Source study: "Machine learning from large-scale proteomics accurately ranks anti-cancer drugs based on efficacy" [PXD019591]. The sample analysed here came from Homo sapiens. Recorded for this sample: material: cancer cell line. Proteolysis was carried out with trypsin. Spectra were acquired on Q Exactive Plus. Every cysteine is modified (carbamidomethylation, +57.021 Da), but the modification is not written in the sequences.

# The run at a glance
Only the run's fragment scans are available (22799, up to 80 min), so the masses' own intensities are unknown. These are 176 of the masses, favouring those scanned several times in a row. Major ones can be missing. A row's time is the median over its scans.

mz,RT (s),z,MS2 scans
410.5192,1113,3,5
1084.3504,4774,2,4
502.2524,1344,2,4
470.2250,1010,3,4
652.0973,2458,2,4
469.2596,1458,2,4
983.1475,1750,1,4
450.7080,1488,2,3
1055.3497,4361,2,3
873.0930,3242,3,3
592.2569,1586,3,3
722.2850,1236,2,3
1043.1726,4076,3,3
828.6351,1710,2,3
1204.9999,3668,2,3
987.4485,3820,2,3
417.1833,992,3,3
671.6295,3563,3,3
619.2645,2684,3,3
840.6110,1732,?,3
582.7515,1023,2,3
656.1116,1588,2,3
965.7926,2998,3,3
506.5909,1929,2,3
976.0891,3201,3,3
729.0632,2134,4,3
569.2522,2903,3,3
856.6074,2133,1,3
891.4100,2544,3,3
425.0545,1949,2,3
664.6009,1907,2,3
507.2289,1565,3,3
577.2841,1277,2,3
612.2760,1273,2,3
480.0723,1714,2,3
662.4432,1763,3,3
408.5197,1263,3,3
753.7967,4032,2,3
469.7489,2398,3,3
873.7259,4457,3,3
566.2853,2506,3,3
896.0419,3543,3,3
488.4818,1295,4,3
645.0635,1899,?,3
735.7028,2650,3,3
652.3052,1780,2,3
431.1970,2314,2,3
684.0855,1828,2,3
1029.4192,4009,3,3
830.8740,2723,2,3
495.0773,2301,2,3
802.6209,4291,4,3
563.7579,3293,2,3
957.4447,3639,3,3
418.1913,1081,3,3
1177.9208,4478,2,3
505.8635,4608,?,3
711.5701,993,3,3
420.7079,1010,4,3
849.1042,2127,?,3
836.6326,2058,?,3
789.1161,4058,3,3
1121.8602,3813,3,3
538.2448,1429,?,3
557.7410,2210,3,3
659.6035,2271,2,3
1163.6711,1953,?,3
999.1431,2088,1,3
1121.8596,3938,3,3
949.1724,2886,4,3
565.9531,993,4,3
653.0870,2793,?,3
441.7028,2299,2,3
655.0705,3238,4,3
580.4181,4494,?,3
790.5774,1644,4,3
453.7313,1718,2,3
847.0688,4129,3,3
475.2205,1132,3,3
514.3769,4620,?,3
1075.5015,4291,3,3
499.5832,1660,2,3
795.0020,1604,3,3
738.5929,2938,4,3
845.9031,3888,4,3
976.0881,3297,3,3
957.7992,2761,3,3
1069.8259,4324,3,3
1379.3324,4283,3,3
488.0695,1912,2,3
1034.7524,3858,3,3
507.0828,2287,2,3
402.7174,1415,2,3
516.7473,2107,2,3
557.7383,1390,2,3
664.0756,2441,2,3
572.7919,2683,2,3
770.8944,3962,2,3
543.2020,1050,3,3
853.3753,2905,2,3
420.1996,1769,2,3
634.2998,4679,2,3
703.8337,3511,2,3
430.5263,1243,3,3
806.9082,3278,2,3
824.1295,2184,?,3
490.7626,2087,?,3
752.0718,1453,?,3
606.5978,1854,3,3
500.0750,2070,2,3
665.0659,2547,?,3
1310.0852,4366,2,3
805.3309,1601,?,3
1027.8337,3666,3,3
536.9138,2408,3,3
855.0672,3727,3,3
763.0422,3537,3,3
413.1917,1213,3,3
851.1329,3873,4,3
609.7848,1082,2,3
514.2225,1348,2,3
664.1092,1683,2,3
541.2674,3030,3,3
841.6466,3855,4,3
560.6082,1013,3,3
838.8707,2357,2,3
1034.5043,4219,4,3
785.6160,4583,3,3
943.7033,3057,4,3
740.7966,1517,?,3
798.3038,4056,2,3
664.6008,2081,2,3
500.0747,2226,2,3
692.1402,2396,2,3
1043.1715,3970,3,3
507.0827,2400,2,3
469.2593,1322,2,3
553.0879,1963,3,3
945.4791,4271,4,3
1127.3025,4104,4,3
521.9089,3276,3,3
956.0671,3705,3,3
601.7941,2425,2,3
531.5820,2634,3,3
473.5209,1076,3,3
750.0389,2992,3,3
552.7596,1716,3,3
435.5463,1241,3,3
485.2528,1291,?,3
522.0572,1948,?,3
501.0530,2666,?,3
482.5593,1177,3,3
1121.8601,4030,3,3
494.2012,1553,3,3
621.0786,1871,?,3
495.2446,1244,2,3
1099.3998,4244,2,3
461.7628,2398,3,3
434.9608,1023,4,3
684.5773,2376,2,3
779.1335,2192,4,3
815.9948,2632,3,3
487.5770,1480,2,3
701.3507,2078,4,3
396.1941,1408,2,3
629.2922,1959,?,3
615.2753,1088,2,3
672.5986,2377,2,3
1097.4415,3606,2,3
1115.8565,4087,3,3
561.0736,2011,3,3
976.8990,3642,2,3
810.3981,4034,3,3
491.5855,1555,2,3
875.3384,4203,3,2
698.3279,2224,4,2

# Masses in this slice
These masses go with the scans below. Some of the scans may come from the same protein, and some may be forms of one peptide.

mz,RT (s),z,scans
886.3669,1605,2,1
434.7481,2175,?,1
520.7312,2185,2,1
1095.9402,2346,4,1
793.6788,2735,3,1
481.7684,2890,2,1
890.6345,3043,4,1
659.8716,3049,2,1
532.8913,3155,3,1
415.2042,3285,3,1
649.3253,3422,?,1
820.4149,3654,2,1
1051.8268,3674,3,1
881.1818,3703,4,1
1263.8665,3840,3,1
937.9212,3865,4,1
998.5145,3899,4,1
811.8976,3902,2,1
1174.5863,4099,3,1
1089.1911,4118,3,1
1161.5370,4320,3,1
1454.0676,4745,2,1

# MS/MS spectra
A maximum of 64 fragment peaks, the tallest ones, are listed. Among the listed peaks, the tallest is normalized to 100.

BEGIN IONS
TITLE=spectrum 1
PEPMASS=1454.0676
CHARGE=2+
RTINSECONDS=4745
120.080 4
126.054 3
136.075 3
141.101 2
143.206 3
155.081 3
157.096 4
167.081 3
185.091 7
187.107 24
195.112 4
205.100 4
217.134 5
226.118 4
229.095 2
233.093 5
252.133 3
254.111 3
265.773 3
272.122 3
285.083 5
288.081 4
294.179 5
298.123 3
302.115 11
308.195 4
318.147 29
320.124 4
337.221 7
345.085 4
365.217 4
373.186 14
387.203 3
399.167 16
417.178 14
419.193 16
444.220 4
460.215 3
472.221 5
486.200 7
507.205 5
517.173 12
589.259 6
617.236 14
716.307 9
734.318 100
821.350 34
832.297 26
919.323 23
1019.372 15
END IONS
Rank 1: DDGEMGGNFLNPFQSESYSPSMTMS[Phospho]V, probability 60% / another sequence or form, probability 40%
Protein: Single-stranded DNA-binding protein 2 (SSBP2, P81877), if the peptide is right
Labelled peaks:
285.083  y(2)
517.173  y(4)
832.297  y(7)
919.323  y(8)
288.081  b(3)
187.107  y(2)-H3PO4
318.147  y(3)-H3PO4
419.193  y(4)-H3PO4
734.318  y(7)-H3PO4
821.350  y(8)-H3PO4
1019.372  b(10)-NH3
157.096  internal-SP-CO
167.081  internal-SP-H2O
185.091  internal-SP
205.100  internal-MT-CO
233.093  internal-MT
254.111  internal-SPS-H2O
272.122  internal-SPS
302.115  internal-SMT-H2O
320.124  internal-SMT
373.186  internal-PFQ
417.178  internal-PSMT
460.215  internal-PFQS
589.259  internal-PFQSE
120.080  immonium F
136.075  immonium Y

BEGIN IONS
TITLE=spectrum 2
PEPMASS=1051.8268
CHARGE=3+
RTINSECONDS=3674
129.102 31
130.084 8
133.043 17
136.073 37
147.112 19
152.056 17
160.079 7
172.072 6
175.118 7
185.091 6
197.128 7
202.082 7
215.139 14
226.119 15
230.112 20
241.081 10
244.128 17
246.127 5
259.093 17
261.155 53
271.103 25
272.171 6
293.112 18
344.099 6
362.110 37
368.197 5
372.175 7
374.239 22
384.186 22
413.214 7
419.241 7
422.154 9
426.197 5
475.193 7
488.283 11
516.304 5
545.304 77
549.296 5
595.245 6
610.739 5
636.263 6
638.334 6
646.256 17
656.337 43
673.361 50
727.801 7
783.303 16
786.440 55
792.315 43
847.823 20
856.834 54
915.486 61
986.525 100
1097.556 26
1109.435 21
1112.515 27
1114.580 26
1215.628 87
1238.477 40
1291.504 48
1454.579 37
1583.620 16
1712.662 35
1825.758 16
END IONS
Rank 1: NSCISEEERDAYEELLTQAEIQGNINK, probability 99%
Protein: Ras GTPase-activating-like protein IQGAP2 (IQGAP2, Q13576)
Labelled peaks:
147.112  y(1)
261.155  y(2)
374.239  y(3)
488.283  y(4)
545.304  y(5)
673.361  y(6)
786.440  y(7)
915.486  y(8)
986.525  y(9)
1114.580  y(10)
1215.628  y(11)
202.082  b(2)
362.110  b(3)
475.193  b(4)
610.739  b(10)++
1291.504  b(11)
646.256  b(11)++
1454.579  b(12)
727.801  b(12)++
1583.620  b(13)
792.315  b(13)++
1712.662  b(14)
856.834  b(14)++
1825.758  b(15)
129.102  y(1)-H2O
130.084  y(1)-NH3
244.128  y(2)-NH3
656.337  y(6)-NH3
1097.556  y(10)-NH3
344.099  b(3)-H2O
783.303  b(13)-H2O++
847.823  b(14)-H2O++
172.072  internal-GN
197.128  internal-LT-H2O
215.139  internal-LT
230.112  internal-TQ
241.081  internal-EE-H2O
259.093  internal-EE
293.112  internal-YE
372.175  internal-EEL
413.214  internal-IQGN
422.154  internal-YEE
133.043  immonium C(cam)
136.073  immonium Y

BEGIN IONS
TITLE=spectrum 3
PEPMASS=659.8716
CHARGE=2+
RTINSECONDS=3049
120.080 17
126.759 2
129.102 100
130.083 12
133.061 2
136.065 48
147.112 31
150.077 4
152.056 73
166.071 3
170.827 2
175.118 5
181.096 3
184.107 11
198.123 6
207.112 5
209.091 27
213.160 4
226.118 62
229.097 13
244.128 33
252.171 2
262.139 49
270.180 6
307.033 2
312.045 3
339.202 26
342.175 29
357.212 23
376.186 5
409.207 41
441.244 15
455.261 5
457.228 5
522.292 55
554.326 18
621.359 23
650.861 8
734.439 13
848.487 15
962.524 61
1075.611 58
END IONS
Rank 1: DKLNNLVLFDK, probability 99%
Protein: Small ribosomal subunit protein eS25 (RPS25, P62851)
Labelled peaks:
147.112  y(1)
262.139  y(2)
409.207  y(3)
522.292  y(4)
621.359  y(5)
734.439  y(6)
848.487  y(7)
962.524  y(8)
1075.611  y(9)
244.128  b(2)
357.212  b(3)
129.102  y(1)-H2O
226.118  b(2)-H2O
339.202  b(3)-H2O
650.861  p-H2O++
213.160  internal-LV
342.175  internal-LNN
376.186  internal-LFD
441.244  internal-NNLV
455.261  internal-LNNL
120.080  immonium F

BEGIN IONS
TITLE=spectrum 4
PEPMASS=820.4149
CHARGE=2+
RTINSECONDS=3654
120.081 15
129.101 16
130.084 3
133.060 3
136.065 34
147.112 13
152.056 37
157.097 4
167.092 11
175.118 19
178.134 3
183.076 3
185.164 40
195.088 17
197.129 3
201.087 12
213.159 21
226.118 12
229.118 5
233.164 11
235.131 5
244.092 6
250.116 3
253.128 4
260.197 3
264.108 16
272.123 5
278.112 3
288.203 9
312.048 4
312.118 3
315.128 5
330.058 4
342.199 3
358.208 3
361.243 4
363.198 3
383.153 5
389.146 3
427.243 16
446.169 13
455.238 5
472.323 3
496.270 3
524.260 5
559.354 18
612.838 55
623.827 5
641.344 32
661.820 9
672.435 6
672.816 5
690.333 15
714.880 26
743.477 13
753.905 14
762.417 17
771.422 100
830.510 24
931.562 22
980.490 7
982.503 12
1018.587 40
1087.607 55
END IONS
Rank 1: LFGHS[Phospho]STSALSAILR, probability 99%
Protein: E3 ubiquitin-protein ligase HUWE1 (HUWE1, Q7Z6Z7)
Labelled peaks:
175.118  y(1)
288.203  y(2)
472.323  y(4)
559.354  y(5)
672.435  y(6)
743.477  y(7)
830.510  y(8)
931.562  y(9)
1018.587  y(10)
661.820  y(12)++
690.333  y(13)++
455.238  b(4)
1087.607  y(11)-H3PO4
612.838  y(12)-H3PO4++
641.344  y(13)-H3PO4++
714.880  y(14)-H3PO4++
524.260  b(5)-H3PO4
233.164  a(2)
427.243  a(4)
771.422  p-H3PO4++
167.092  internal-GH-CO
195.088  internal-GH
120.081  immonium F

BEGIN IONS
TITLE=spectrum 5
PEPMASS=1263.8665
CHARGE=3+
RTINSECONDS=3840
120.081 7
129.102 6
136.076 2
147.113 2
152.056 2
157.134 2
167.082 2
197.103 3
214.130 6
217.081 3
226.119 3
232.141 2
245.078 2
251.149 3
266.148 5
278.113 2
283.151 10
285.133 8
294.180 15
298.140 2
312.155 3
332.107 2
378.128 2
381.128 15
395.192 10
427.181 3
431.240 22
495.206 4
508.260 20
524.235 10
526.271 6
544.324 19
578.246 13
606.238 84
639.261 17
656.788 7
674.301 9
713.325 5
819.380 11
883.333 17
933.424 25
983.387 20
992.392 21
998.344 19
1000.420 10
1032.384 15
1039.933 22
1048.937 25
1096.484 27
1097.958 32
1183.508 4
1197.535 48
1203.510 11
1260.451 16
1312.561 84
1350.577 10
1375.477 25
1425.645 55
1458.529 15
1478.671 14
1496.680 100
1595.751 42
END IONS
Rank 1: GRS[Phospho]PQPPAEEDEDDFDDTLVAIDTYNCDLHFK, probability 99%
Protein: Heterogeneous nuclear ribonucleoprotein U-like protein 1 (HNRNPUL1, Q9BUJ2)
Labelled peaks:
147.113  y(1)
294.180  y(2)
431.240  y(3)
544.324  y(4)
819.380  y(6)
933.424  y(7)
1096.484  y(8)
1197.535  y(9)
1312.561  y(10)
656.788  y(10)++
1425.645  y(11)
713.325  y(11)++
1496.680  y(12)
1595.751  y(13)
214.130  b(2)
381.128  b(3)
606.238  b(5)
1000.420  b(9)
129.102  y(1)-H2O
1478.671  y(12)-H2O
197.103  b(2)-NH3
283.151  b(3)-H3PO4
508.260  b(5)-H3PO4
992.392  b(18)-H3PO4++
1032.384  b(18)-H2O++
1048.937  b(19)-H3PO4++
578.246  a(5)
217.081  internal-DT
226.119  internal-PQ
245.078  internal-ED
251.149  internal-LH
266.148  internal-PPA
278.113  internal-YN
285.133  internal-HF
298.140  internal-PAE
332.107  internal-DDT
378.128  internal-DDF
395.192  internal-PPAE
427.181  internal-PAEE
524.235  internal-PPAEE
639.261  internal-PPAEED
120.081  immonium F
136.076  immonium Y

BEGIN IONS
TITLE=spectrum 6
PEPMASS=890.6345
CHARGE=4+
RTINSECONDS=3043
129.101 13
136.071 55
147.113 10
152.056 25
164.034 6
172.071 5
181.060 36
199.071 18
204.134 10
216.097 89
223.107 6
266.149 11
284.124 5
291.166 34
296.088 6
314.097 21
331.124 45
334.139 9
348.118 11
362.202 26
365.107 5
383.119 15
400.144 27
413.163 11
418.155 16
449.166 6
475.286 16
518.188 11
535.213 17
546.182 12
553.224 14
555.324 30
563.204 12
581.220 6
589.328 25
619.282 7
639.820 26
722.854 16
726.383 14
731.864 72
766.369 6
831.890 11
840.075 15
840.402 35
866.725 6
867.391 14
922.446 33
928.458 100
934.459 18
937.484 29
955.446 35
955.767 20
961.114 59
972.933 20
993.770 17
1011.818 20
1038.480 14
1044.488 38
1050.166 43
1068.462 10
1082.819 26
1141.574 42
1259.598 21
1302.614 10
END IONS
Rank 1: SQDSYPVS[Phospho]PRPFSSPSMS[Phospho]PSHGMNIHNLASGK, probability 65% / SQDSYPVSPRPFSS[Phospho]PSMS[Phospho]PSHGMNIHNLASGK, probability 20% / SQDSYPVSPRPFS[Phospho]SPSMS[Phospho]PSHGMNIHNLASGK, probability 5%
Too few site-determining ions to place the modification firmly.
Protein: Ran-binding protein 9 (RANBP9, Q96S59)
Labelled peaks (top candidate):
147.113  y(1)
204.134  y(2)
291.166  y(3)
362.202  y(4)
475.286  y(5)
589.328  y(6)
726.383  y(7)
1141.574  y(11)
639.820  y(12)++
731.864  y(14)++
993.770  y(27)+++
216.097  b(2)
331.124  b(3)
418.155  b(4)
581.220  b(5)
129.101  y(1)-H2O
722.854  y(14)-H2O++
766.369  y(15)-H3PO4++
831.890  y(16)-H3PO4++
1259.598  y(24)-H3PO4++
199.071  b(2)-NH3
314.097  b(3)-NH3
400.144  b(4)-H2O
563.204  b(5)-H2O
553.224  a(5)

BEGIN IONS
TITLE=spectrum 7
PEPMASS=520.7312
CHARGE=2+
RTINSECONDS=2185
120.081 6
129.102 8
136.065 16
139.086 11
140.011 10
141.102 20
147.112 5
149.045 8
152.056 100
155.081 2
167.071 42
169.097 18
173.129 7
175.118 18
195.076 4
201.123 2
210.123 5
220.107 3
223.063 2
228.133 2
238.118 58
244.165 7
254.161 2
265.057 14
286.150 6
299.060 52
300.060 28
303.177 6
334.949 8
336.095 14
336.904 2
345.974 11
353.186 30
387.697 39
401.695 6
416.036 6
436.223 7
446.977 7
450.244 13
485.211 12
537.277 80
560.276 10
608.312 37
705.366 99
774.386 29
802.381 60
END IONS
Rank 1: APS[Phospho]PASFQR, probability 99%
Protein: AT-rich interactive domain-containing protein 1B (ARID1B, Q8NFD5)
Labelled peaks:
175.118  y(1)
303.177  y(2)
450.244  y(3)
537.277  y(4)
608.312  y(5)
705.366  y(6)
353.186  y(6)++
485.211  y(8)++
169.097  b(2)
336.095  b(3)
286.150  y(2)-NH3
774.386  y(7)-H3PO4
387.697  y(7)-H3PO4++
436.223  y(8)-H3PO4++
238.118  b(3)-H3PO4
141.102  a(2)
265.057  internal-PS[Phospho]
120.081  immonium F

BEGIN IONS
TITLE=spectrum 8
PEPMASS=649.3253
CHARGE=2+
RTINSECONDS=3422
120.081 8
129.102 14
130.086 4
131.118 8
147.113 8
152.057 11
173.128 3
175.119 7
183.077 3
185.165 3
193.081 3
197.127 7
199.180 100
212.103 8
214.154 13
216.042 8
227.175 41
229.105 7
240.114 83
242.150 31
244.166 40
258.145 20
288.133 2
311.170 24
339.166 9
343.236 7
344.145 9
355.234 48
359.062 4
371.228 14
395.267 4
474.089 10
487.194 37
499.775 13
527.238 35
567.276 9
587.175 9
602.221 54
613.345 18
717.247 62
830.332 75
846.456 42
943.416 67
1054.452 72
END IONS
Rank 1: IIQLLDDY[Phospho]PK, probability 99%
Protein: Large ribosomal subunit protein uL10 (RPLP0, P05388) (or a close relative)
Labelled peaks:
147.113  y(1)
244.166  y(2)
487.194  y(3)
602.221  y(4)
717.247  y(5)
830.332  y(6)
943.416  y(7)
227.175  b(2)
355.234  b(3)
129.102  y(1)-H2O
130.086  y(1)-NH3
1054.452  y(8)-NH3
527.238  y(8)-H2O++
199.180  a(2)
214.154  internal-IQ-CO
242.150  internal-IQ
344.145  internal-LDD
359.062  internal-DY[Phospho]
474.089  internal-DDY[Phospho]
587.175  internal-LDDY[Phospho]
216.042  immonium Y(ph)

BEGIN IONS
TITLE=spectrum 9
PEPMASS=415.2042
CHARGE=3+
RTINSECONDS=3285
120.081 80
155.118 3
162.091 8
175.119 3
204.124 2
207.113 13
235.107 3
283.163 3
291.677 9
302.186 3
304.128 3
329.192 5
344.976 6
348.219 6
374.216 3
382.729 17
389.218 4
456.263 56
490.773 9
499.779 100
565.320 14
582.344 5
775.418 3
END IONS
Rank 1: FSFS[Phospho]LPRPGR, probability 99%
Protein: RAS guanyl-releasing protein 2 (RASGRP2, Q7LDG7)
Labelled peaks:
175.119  y(1)
329.192  y(3)
582.344  y(5)
291.677  y(5)++
348.219  y(6)++
235.107  b(2)
565.320  y(5)-NH3
283.163  y(5)-NH3++
382.729  y(7)-H3PO4++
456.263  y(8)-H3PO4++
499.779  y(9)-H3PO4++
207.113  a(2)
120.081  immonium F

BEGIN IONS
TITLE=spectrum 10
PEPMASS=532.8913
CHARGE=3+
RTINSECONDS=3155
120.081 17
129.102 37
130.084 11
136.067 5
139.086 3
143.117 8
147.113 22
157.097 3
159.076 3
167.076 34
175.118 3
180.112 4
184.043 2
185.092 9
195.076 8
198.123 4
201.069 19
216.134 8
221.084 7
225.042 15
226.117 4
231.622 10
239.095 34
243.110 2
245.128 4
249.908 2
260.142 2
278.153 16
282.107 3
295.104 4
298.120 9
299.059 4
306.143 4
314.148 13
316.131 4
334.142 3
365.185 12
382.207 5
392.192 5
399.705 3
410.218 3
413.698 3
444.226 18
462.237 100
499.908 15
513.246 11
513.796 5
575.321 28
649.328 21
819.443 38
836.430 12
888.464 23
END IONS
Rank 1: MS[Phospho]PSKS[Phospho]PFLPSMK, probability 95%
Protein: AT-rich interactive domain-containing protein 1B (ARID1B, Q8NFD5)
Labelled peaks:
147.113  y(1)
278.153  y(2)
365.185  y(3)
462.237  y(4)
231.622  y(4)++
575.321  y(5)
819.443  y(7)
129.102  y(1)-H2O
130.084  y(1)-NH3
260.142  y(2)-H2O
444.226  y(4)-H2O
888.464  y(8)-H3PO4
201.069  b(2)-H3PO4
298.120  b(3)-H3PO4
513.246  b(5)-H3PO4
157.097  internal-PS-CO
185.092  internal-PS
198.123  internal-SK-H2O
216.134  internal-SK
245.128  internal-PF
316.131  internal-PSM
120.081  immonium F

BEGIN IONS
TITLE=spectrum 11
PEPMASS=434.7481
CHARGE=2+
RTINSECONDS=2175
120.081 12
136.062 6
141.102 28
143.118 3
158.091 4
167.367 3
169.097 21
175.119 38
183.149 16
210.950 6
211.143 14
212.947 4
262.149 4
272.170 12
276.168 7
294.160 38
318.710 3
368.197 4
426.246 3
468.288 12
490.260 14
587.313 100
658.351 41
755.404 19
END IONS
Rank 1: LPAPSIDR, probability 99%
Protein: Lymphocyte cytosolic protein 2 (LCP2, Q13094)
Labelled peaks:
175.119  y(1)
490.260  y(4)
587.313  y(5)
294.160  y(5)++
658.351  y(6)
755.404  y(7)
211.143  b(2)
158.091  y(1)-NH3
183.149  a(2)
141.102  internal-PA-CO
169.097  internal-PA

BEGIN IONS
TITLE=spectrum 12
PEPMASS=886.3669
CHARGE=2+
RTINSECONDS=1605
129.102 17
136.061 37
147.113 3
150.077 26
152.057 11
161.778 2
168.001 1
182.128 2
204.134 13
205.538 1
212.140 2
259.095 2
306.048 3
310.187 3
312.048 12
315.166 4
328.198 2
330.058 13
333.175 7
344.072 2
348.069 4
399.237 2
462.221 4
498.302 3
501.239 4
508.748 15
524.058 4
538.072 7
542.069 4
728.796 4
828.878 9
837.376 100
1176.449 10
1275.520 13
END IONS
Rank 1: KAQAVS[Phospho]EEEEEEEGK, probability 99%
Protein: ATP-dependent RNA helicase DDX24 (DDX24, Q9GZR7)
Labelled peaks:
147.113  y(1)
204.134  y(2)
333.175  y(3)
462.221  y(4)
328.198  b(3)
399.237  b(4)
498.302  b(5)
129.102  y(1)-H2O
315.166  y(3)-H2O
1176.449  y(10)-H3PO4
1275.520  y(11)-H3PO4
182.128  b(2)-H2O
310.187  b(3)-H2O
837.376  p-H3PO4++
259.095  internal-EE

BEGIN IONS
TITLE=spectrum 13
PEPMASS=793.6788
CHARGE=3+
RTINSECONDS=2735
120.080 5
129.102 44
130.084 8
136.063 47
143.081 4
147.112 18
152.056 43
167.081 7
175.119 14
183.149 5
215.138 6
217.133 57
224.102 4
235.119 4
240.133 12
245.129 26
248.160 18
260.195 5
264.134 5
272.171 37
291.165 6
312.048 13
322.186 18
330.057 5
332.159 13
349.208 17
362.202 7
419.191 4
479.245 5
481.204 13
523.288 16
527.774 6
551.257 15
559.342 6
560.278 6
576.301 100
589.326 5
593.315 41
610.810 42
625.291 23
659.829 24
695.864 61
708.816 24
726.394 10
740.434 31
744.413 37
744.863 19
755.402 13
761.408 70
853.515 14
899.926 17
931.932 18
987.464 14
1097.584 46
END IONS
Rank 1: PFSSPSM[Oxidation]S[Phospho]PSHGMNIHNLASGK, probability 40% / PFSSPSM[Oxidation]SPS[Phospho]HGMNIHNLASGK, probability 20% / PFSSPS[Phospho]MSPSHGM[Oxidation]NIHNLASGK, probability 15% / PFSSPS[Phospho]M[Oxidation]SPSHGMNIHNLASGK, probability 10% / another sequence or form, probability 15%
Too few site-determining ions to place the modification firmly.
Protein: Ran-binding protein 9 (RANBP9, Q96S59)
Labelled peaks (top candidate):
147.112  y(1)
291.165  y(3)
362.202  y(4)
589.326  y(6)
245.129  b(2)
332.159  b(3)
419.191  b(4)
129.102  y(1)-H2O
130.084  y(1)-NH3
931.932  y(18)-H3PO4++
217.133  a(2)
120.080  immonium F

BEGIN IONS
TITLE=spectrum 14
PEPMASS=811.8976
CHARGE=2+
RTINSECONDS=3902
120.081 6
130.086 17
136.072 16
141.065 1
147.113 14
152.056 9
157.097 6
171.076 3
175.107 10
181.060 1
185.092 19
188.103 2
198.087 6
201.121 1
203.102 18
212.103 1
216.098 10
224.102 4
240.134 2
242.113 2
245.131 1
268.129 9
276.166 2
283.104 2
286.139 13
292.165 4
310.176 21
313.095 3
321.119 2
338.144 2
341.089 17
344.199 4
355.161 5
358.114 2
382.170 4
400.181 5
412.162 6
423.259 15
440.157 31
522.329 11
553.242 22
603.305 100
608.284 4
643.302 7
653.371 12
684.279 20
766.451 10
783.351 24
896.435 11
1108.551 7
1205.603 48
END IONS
Rank 1: TTTNPY[Phospho]VLMVLYK, probability 99%
Protein: Lymphocyte cytosolic protein 2 (LCP2, Q13094)
Labelled peaks:
147.113  y(1)
310.176  y(2)
423.259  y(3)
522.329  y(4)
653.371  y(5)
766.451  y(6)
1108.551  y(8)
1205.603  y(9)
603.305  y(9)++
203.102  b(2)
130.086  y(1)-NH3
292.165  y(2)-H2O
185.092  b(2)-H2O
286.139  b(3)-H2O
400.181  b(4)-H2O
175.107  a(2)
188.103  internal-TN-CO
198.087  internal-TN-H2O
212.103  internal-NP
216.098  internal-TN
245.131  internal-LM
313.095  internal-PY[Phospho]-CO
341.089  internal-PY[Phospho]
344.199  internal-VLM
440.157  internal-PY[Phospho]V
553.242  internal-PY[Phospho]VL
684.279  internal-PY[Phospho]VLM
783.351  internal-PY[Phospho]VLMV

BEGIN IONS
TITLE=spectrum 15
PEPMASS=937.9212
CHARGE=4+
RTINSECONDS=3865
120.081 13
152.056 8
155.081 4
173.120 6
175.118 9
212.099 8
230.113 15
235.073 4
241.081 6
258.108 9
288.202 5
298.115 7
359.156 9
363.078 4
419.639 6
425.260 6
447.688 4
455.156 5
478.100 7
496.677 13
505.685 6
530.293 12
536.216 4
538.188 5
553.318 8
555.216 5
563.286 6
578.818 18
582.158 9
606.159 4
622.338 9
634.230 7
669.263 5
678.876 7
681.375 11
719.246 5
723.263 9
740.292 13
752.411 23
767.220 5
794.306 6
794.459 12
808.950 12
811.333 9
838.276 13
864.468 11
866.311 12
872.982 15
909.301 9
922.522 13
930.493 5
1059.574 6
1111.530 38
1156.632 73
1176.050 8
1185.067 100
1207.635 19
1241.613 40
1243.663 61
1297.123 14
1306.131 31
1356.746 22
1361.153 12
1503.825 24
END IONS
Rank 1: no confident match

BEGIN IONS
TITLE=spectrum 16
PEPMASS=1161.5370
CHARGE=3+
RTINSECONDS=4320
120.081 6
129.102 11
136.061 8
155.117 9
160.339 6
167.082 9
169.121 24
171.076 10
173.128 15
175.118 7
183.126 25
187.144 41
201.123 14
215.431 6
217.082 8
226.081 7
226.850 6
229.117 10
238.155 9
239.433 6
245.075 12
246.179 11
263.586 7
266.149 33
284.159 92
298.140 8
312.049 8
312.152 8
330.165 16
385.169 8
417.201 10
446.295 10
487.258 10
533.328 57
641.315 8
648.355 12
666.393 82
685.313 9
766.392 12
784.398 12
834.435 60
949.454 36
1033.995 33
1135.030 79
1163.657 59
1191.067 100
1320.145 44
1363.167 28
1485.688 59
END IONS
Rank 1: LSTIDESGSILSDISFDKTDES[Phospho]LDWDSSLVK, probability 40% / LSTIDESGSILSDIS[Phospho]FDKTDESLDWDSSLVK, probability 25% / LSTIDESGSILSDISFDKT[Phospho]DESLDWDSSLVK, probability 20%
Too few site-determining ions to place the modification firmly.
Protein: Rac GTPase-activating protein 1 (RACGAP1, Q9H0H5)
Labelled peaks (top candidate):
246.179  y(2)
446.295  y(4)
533.328  y(5)
648.355  y(6)
834.435  y(7)
949.454  y(8)
201.123  b(2)
129.102  y(1)-H2O
1033.995  y(18)-H3PO4++
1135.030  y(20)-H3PO4++
1320.145  y(24)-H3PO4++
1485.688  y(27)-H3PO4++
284.159  b(3)-H2O
641.315  b(6)-H2O
173.128  a(2)
217.082  internal-ES
229.117  internal-ID
245.075  internal-DE
312.152  internal-TID-H2O
330.165  internal-TID
120.081  immonium F

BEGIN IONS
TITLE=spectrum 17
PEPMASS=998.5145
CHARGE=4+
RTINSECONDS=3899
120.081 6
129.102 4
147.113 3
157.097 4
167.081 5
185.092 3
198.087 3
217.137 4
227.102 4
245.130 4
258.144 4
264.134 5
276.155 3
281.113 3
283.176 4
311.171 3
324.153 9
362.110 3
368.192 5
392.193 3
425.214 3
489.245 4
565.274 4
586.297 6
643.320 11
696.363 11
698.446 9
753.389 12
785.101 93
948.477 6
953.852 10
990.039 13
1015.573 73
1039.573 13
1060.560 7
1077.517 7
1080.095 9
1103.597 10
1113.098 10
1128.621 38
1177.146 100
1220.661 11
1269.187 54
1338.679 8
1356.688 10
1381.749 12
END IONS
Rank 1: GGT[Phospho]LGGGTLGPPSPPGAPSPPEPGGEIELVFRPHPLLVEK, probability 45% / GGTLGGGTLGPPS[Phospho]PPGAPSPPEPGGEIELVFRPHPLLVEK, probability 30% / GGTLGGGT[Phospho]LGPPSPPGAPSPPEPGGEIELVFRPHPLLVEK, probability 10%
Too few site-determining ions to place the modification firmly.
Protein: E3 ubiquitin-protein ligase RING1 (RING1, Q06587)
Labelled peaks (top candidate):
147.113  y(1)
276.155  y(2)
698.446  y(6)
1015.573  y(18)++
1080.095  y(19)++
1128.621  y(20)++
1177.146  y(21)++
785.101  y(21)+++
1220.661  y(22)++
1269.187  y(23)++
1381.749  y(26)++
953.852  y(27)+++
129.102  y(1)-H2O
258.144  y(2)-H2O
198.087  b(3)-H3PO4
311.171  b(4)-H3PO4
368.192  b(5)-H3PO4
425.214  b(6)-H3PO4
696.363  b(9)-H3PO4
753.389  b(10)-H3PO4
1356.688  b(17)-H3PO4
157.097  internal-PS-CO
167.081  internal-PS-H2O
185.092  internal-PS
227.102  internal-PE
324.153  internal-PPE
120.081  immonium F

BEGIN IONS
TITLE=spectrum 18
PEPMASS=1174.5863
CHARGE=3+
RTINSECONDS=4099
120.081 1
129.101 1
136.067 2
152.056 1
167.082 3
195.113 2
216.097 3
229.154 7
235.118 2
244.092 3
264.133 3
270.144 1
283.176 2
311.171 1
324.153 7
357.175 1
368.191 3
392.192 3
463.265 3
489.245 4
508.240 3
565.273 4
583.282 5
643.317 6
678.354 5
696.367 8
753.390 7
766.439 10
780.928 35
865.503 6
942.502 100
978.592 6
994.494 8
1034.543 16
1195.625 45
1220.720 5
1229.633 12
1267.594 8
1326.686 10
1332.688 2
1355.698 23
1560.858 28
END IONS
Rank 1: GGTLGGGTLGPPS[Phospho]PPGAPSPPEPGGEIELVFRPHPL, probability 85% / another sequence or form, probability 15%
Protein: E3 ubiquitin-protein ligase RING1 (RING1, Q06587)
Labelled peaks:
229.154  y(2)
463.265  y(4)
766.439  y(6)
865.503  y(7)
978.592  y(8)
1220.720  y(10)
1560.858  y(14)
780.928  y(14)++
942.502  y(17)++
1034.543  y(19)++
1195.625  y(23)++
216.097  b(3)
1355.698  y(27)-H3PO4++
311.171  b(4)-H2O
368.191  b(5)-H2O
583.282  b(8)-H2O
696.367  b(9)-H2O
753.390  b(10)-H2O
195.113  internal-PP
235.118  internal-PH
244.092  internal-GGE
324.153  internal-PPE
357.175  internal-GGEI
508.240  internal-PSPPE
120.081  immonium F

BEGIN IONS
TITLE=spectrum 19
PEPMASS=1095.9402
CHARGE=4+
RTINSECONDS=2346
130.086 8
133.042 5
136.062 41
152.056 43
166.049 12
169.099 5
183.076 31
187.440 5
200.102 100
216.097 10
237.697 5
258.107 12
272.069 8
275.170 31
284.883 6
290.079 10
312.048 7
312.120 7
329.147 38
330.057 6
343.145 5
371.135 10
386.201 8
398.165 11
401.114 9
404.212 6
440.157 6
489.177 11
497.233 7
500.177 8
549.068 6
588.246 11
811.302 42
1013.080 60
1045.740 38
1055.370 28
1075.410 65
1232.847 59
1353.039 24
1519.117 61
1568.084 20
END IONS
Rank 1: AQECVSQASSPTPPHGYAHQPALMHSES[Phospho]MEEDCSCEGAK, probability 55% / AQECVSQASSPTPPHGYAHQPALMHS[Phospho]ESMEEDCSCEGAK, probability 35%
Too few site-determining ions to place the modification firmly.
Protein: Serine/threonine-protein kinase SIK3 (SIK3, Q9Y2K2)
Labelled peaks (top candidate):
275.170  y(3)
404.212  y(4)
811.302  y(7)
1055.370  y(9)
1568.084  y(27)++
1045.740  y(27)+++
200.102  b(2)
329.147  b(3)
489.177  b(4)
588.246  b(5)
130.086  y(1)-NH3
386.201  y(4)-H2O
1075.410  y(19)-H3PO4++
1519.117  y(27)-H3PO4++
183.076  b(2)-NH3
312.120  b(3)-NH3
216.097  internal-SQ
258.107  internal-QE
272.069  internal-EC-H2O
290.079  internal-EC
133.042  immonium C(cam)

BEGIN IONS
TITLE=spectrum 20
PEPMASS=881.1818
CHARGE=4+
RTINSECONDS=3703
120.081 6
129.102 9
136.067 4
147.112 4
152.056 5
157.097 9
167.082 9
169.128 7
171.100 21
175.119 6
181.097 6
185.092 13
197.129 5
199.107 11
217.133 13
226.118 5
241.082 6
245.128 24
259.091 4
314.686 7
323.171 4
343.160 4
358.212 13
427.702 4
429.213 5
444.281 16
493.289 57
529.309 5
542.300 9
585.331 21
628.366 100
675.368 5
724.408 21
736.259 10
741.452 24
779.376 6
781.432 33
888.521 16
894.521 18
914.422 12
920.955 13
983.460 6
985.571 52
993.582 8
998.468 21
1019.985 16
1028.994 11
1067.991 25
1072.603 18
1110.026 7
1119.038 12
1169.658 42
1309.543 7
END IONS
Rank 1: ESS[Phospho]VDRPTFLDKDGGLVEEPTPSPFLPSPSLK, probability 40% / ES[Phospho]SVDRPTFLDKDGGLVEEPTPSPFLPSPSLK, probability 40% / ESSVDRPT[Phospho]FLDKDGGLVEEPTPSPFLPSPSLK, probability 10%
Too few site-determining ions to place the modification firmly.
Protein: Trinucleotide repeat-containing gene 6C protein (TNRC6C, Q9HCJ0)
Labelled peaks (top candidate):
147.112  y(1)
444.281  y(4)
628.366  y(6)
314.686  y(6)++
741.452  y(7)
888.521  y(8)
985.571  y(9)
493.289  y(9)++
1072.603  y(10)
1169.658  y(11)
585.331  y(11)++
129.102  y(1)-H2O
736.259  b(6)-H2O
427.702  b(8)-H3PO4++
1309.543  b(11)-H2O
1028.994  b(19)-H3PO4++
157.097  internal-PS-CO
167.082  internal-PS-H2O
181.097  internal-PT-H2O
185.092  internal-PS
199.107  internal-PT
217.133  internal-PF-CO
241.082  internal-EE-H2O
245.128  internal-PF
259.091  internal-EE
343.160  internal-DGGL
358.212  internal-PFL
429.213  internal-PSPF
542.300  internal-PSPFL
120.081  immonium F

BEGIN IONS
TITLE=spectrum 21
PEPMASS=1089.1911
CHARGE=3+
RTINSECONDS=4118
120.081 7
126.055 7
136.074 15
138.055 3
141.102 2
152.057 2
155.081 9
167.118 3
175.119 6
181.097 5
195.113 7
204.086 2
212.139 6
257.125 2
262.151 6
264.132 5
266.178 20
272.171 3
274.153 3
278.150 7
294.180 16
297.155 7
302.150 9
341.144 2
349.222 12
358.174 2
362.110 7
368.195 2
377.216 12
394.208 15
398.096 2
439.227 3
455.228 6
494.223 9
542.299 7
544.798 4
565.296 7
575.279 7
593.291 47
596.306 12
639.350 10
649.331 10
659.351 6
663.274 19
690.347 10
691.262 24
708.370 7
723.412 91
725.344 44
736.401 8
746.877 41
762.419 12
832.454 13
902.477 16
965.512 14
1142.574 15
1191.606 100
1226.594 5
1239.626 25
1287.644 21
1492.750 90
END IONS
Rank 1: SET[Phospho]PPVPPPPPYLASYPGFPENGAPGPPISR, probability 45% / S[Phospho]ETPPVPPPPPYLASYPGFPENGAPGPPISR, probability 40%
Too few site-determining ions to place the modification firmly.
Protein: Protein PRRC2A (PRRC2A, P48634)
Labelled peaks (top candidate):
175.119  y(1)
262.151  y(2)
723.412  y(7)
965.512  y(10)
1191.606  y(12)
596.306  y(12)++
1492.750  y(15)
746.877  y(15)++
1142.574  y(22)++
1239.626  y(24)++
398.096  b(3)
691.262  b(6)
494.223  b(5)-H3PO4
593.291  b(6)-H3PO4
690.347  b(7)-H3PO4
663.274  a(6)
155.081  internal-PG
167.118  internal-PP-CO
195.113  internal-PP
294.180  internal-PPV
302.150  internal-PGF
341.144  internal-PEN
358.174  internal-PPY
455.228  internal-PPPY
542.299  internal-PPYLA
639.350  internal-PPPYLA
649.331  internal-PPPPPY
120.081  immonium F
136.074  immonium Y

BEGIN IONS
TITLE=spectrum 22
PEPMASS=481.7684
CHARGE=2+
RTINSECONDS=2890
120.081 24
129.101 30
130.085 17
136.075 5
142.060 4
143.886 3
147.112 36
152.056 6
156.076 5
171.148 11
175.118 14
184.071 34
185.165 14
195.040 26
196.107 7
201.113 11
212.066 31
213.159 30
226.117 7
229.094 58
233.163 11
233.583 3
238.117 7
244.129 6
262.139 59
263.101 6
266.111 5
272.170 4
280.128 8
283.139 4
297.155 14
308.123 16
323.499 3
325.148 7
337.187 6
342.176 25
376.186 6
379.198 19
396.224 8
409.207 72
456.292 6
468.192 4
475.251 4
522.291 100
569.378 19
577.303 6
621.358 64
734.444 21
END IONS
Compared with scan 3, this peptide measures about 356.21 Da lighter. Recurring here: that scan's y(1), y(2), y(3), y(4), y(5) and y(6).
Rank 1: NNLVLFDK, probability 99%
Protein: Small ribosomal subunit protein eS25 (RPS25, P62851)
Labelled peaks:
147.112  y(1)
262.139  y(2)
409.207  y(3)
522.291  y(4)
621.358  y(5)
734.444  y(6)
229.094  b(2)
342.176  b(3)
129.101  y(1)-H2O
130.085  y(1)-NH3
244.129  y(2)-H2O
212.066  b(2)-NH3
325.148  b(3)-NH3
185.165  internal-LV-CO
213.159  internal-LV
263.101  internal-FD
376.186  internal-LFD
475.251  internal-VLFD
120.081  immonium F

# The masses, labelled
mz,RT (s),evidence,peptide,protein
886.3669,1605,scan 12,KAQAVS[Phospho]EEEEEEEGK,DDX24
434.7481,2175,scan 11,LPAPSIDR,LCP2
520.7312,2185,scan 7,APS[Phospho]PASFQR,ARID1B
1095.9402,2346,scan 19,AQECVSQASSPTPPHGYAHQPALMHSES[Phospho]MEEDCSCEGAK (site uncertain),SIK3
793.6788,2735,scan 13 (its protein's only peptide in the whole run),PFSSPSM[Oxidation]S[Phospho]PSHGMNIHNLASGK (site uncertain),RANBP9 (rests on one peptide)
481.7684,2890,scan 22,NNLVLFDK,RPS25
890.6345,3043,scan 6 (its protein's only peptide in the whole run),SQDSYPVS[Phospho]PRPFSSPSMS[Phospho]PSHGMNIHNLASGK (site uncertain),RANBP9 (rests on one peptide)
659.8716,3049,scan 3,DKLNNLVLFDK,RPS25
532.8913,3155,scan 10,MS[Phospho]PSKS[Phospho]PFLPSMK,ARID1B
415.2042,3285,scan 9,FSFS[Phospho]LPRPGR,RASGRP2
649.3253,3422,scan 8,IIQLLDDY[Phospho]PK,RPLP0 (or a close relative)
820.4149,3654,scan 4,LFGHS[Phospho]STSALSAILR,HUWE1
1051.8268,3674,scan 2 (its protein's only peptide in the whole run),NSCISEEERDAYEELLTQAEIQGNINK,IQGAP2 (rests on one peptide)
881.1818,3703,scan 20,ESS[Phospho]VDRPTFLDKDGGLVEEPTPSPFLPSPSLK (site uncertain),TNRC6C
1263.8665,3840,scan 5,GRS[Phospho]PQPPAEEDEDDFDDTLVAIDTYNCDLHFK,HNRNPUL1
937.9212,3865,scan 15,not assigned,-
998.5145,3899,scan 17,GGT[Phospho]LGGGTLGPPSPPGAPSPPEPGGEIELVFRPHPLLVEK (site uncertain),RING1
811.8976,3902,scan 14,TTTNPY[Phospho]VLMVLYK,LCP2
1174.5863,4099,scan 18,GGTLGGGTLGPPS[Phospho]PPGAPSPPEPGGEIELVFRPHPL,RING1
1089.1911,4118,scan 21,SET[Phospho]PPVPPPPPYLASYPGFPENGAPGPPISR (site uncertain),PRRC2A
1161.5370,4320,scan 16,LSTIDESGSILSDISFDKTDES[Phospho]LDWDSSLVK (site uncertain),RACGAP1
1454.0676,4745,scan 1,DDGEMGGNFLNPFQSESYSPSMTMS[Phospho]V (uncertain),"SSBP2, if the peptide is right"

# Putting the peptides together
- Scans 3 and 22: 2 peptides of Small ribosomal subunit protein eS25 (RPS25, P62851). These scans cover residues 42-52 of its 125 residues.
- Scans 6 and 13: 2 peptides of Ran-binding protein 9 (RANBP9, Q96S59). These scans cover residues 470-501 of its 729 residues.
- Scans 7 and 10: 2 peptides of AT-rich interactive domain-containing protein 1B (ARID1B, Q8NFD5). These scans cover residues 1623-1631 and 1637-1649 of its 2319 residues.
- Scans 11 and 14: 2 peptides of Lymphocyte cytosolic protein 2 (LCP2, Q13094). These scans cover residues 230-237 and 454-466 of its 533 residues.
- Scans 17 and 18: 2 peptides of E3 ubiquitin-protein ligase RING1 (RING1, Q06587). These scans cover residues 236-275 of its 406 residues.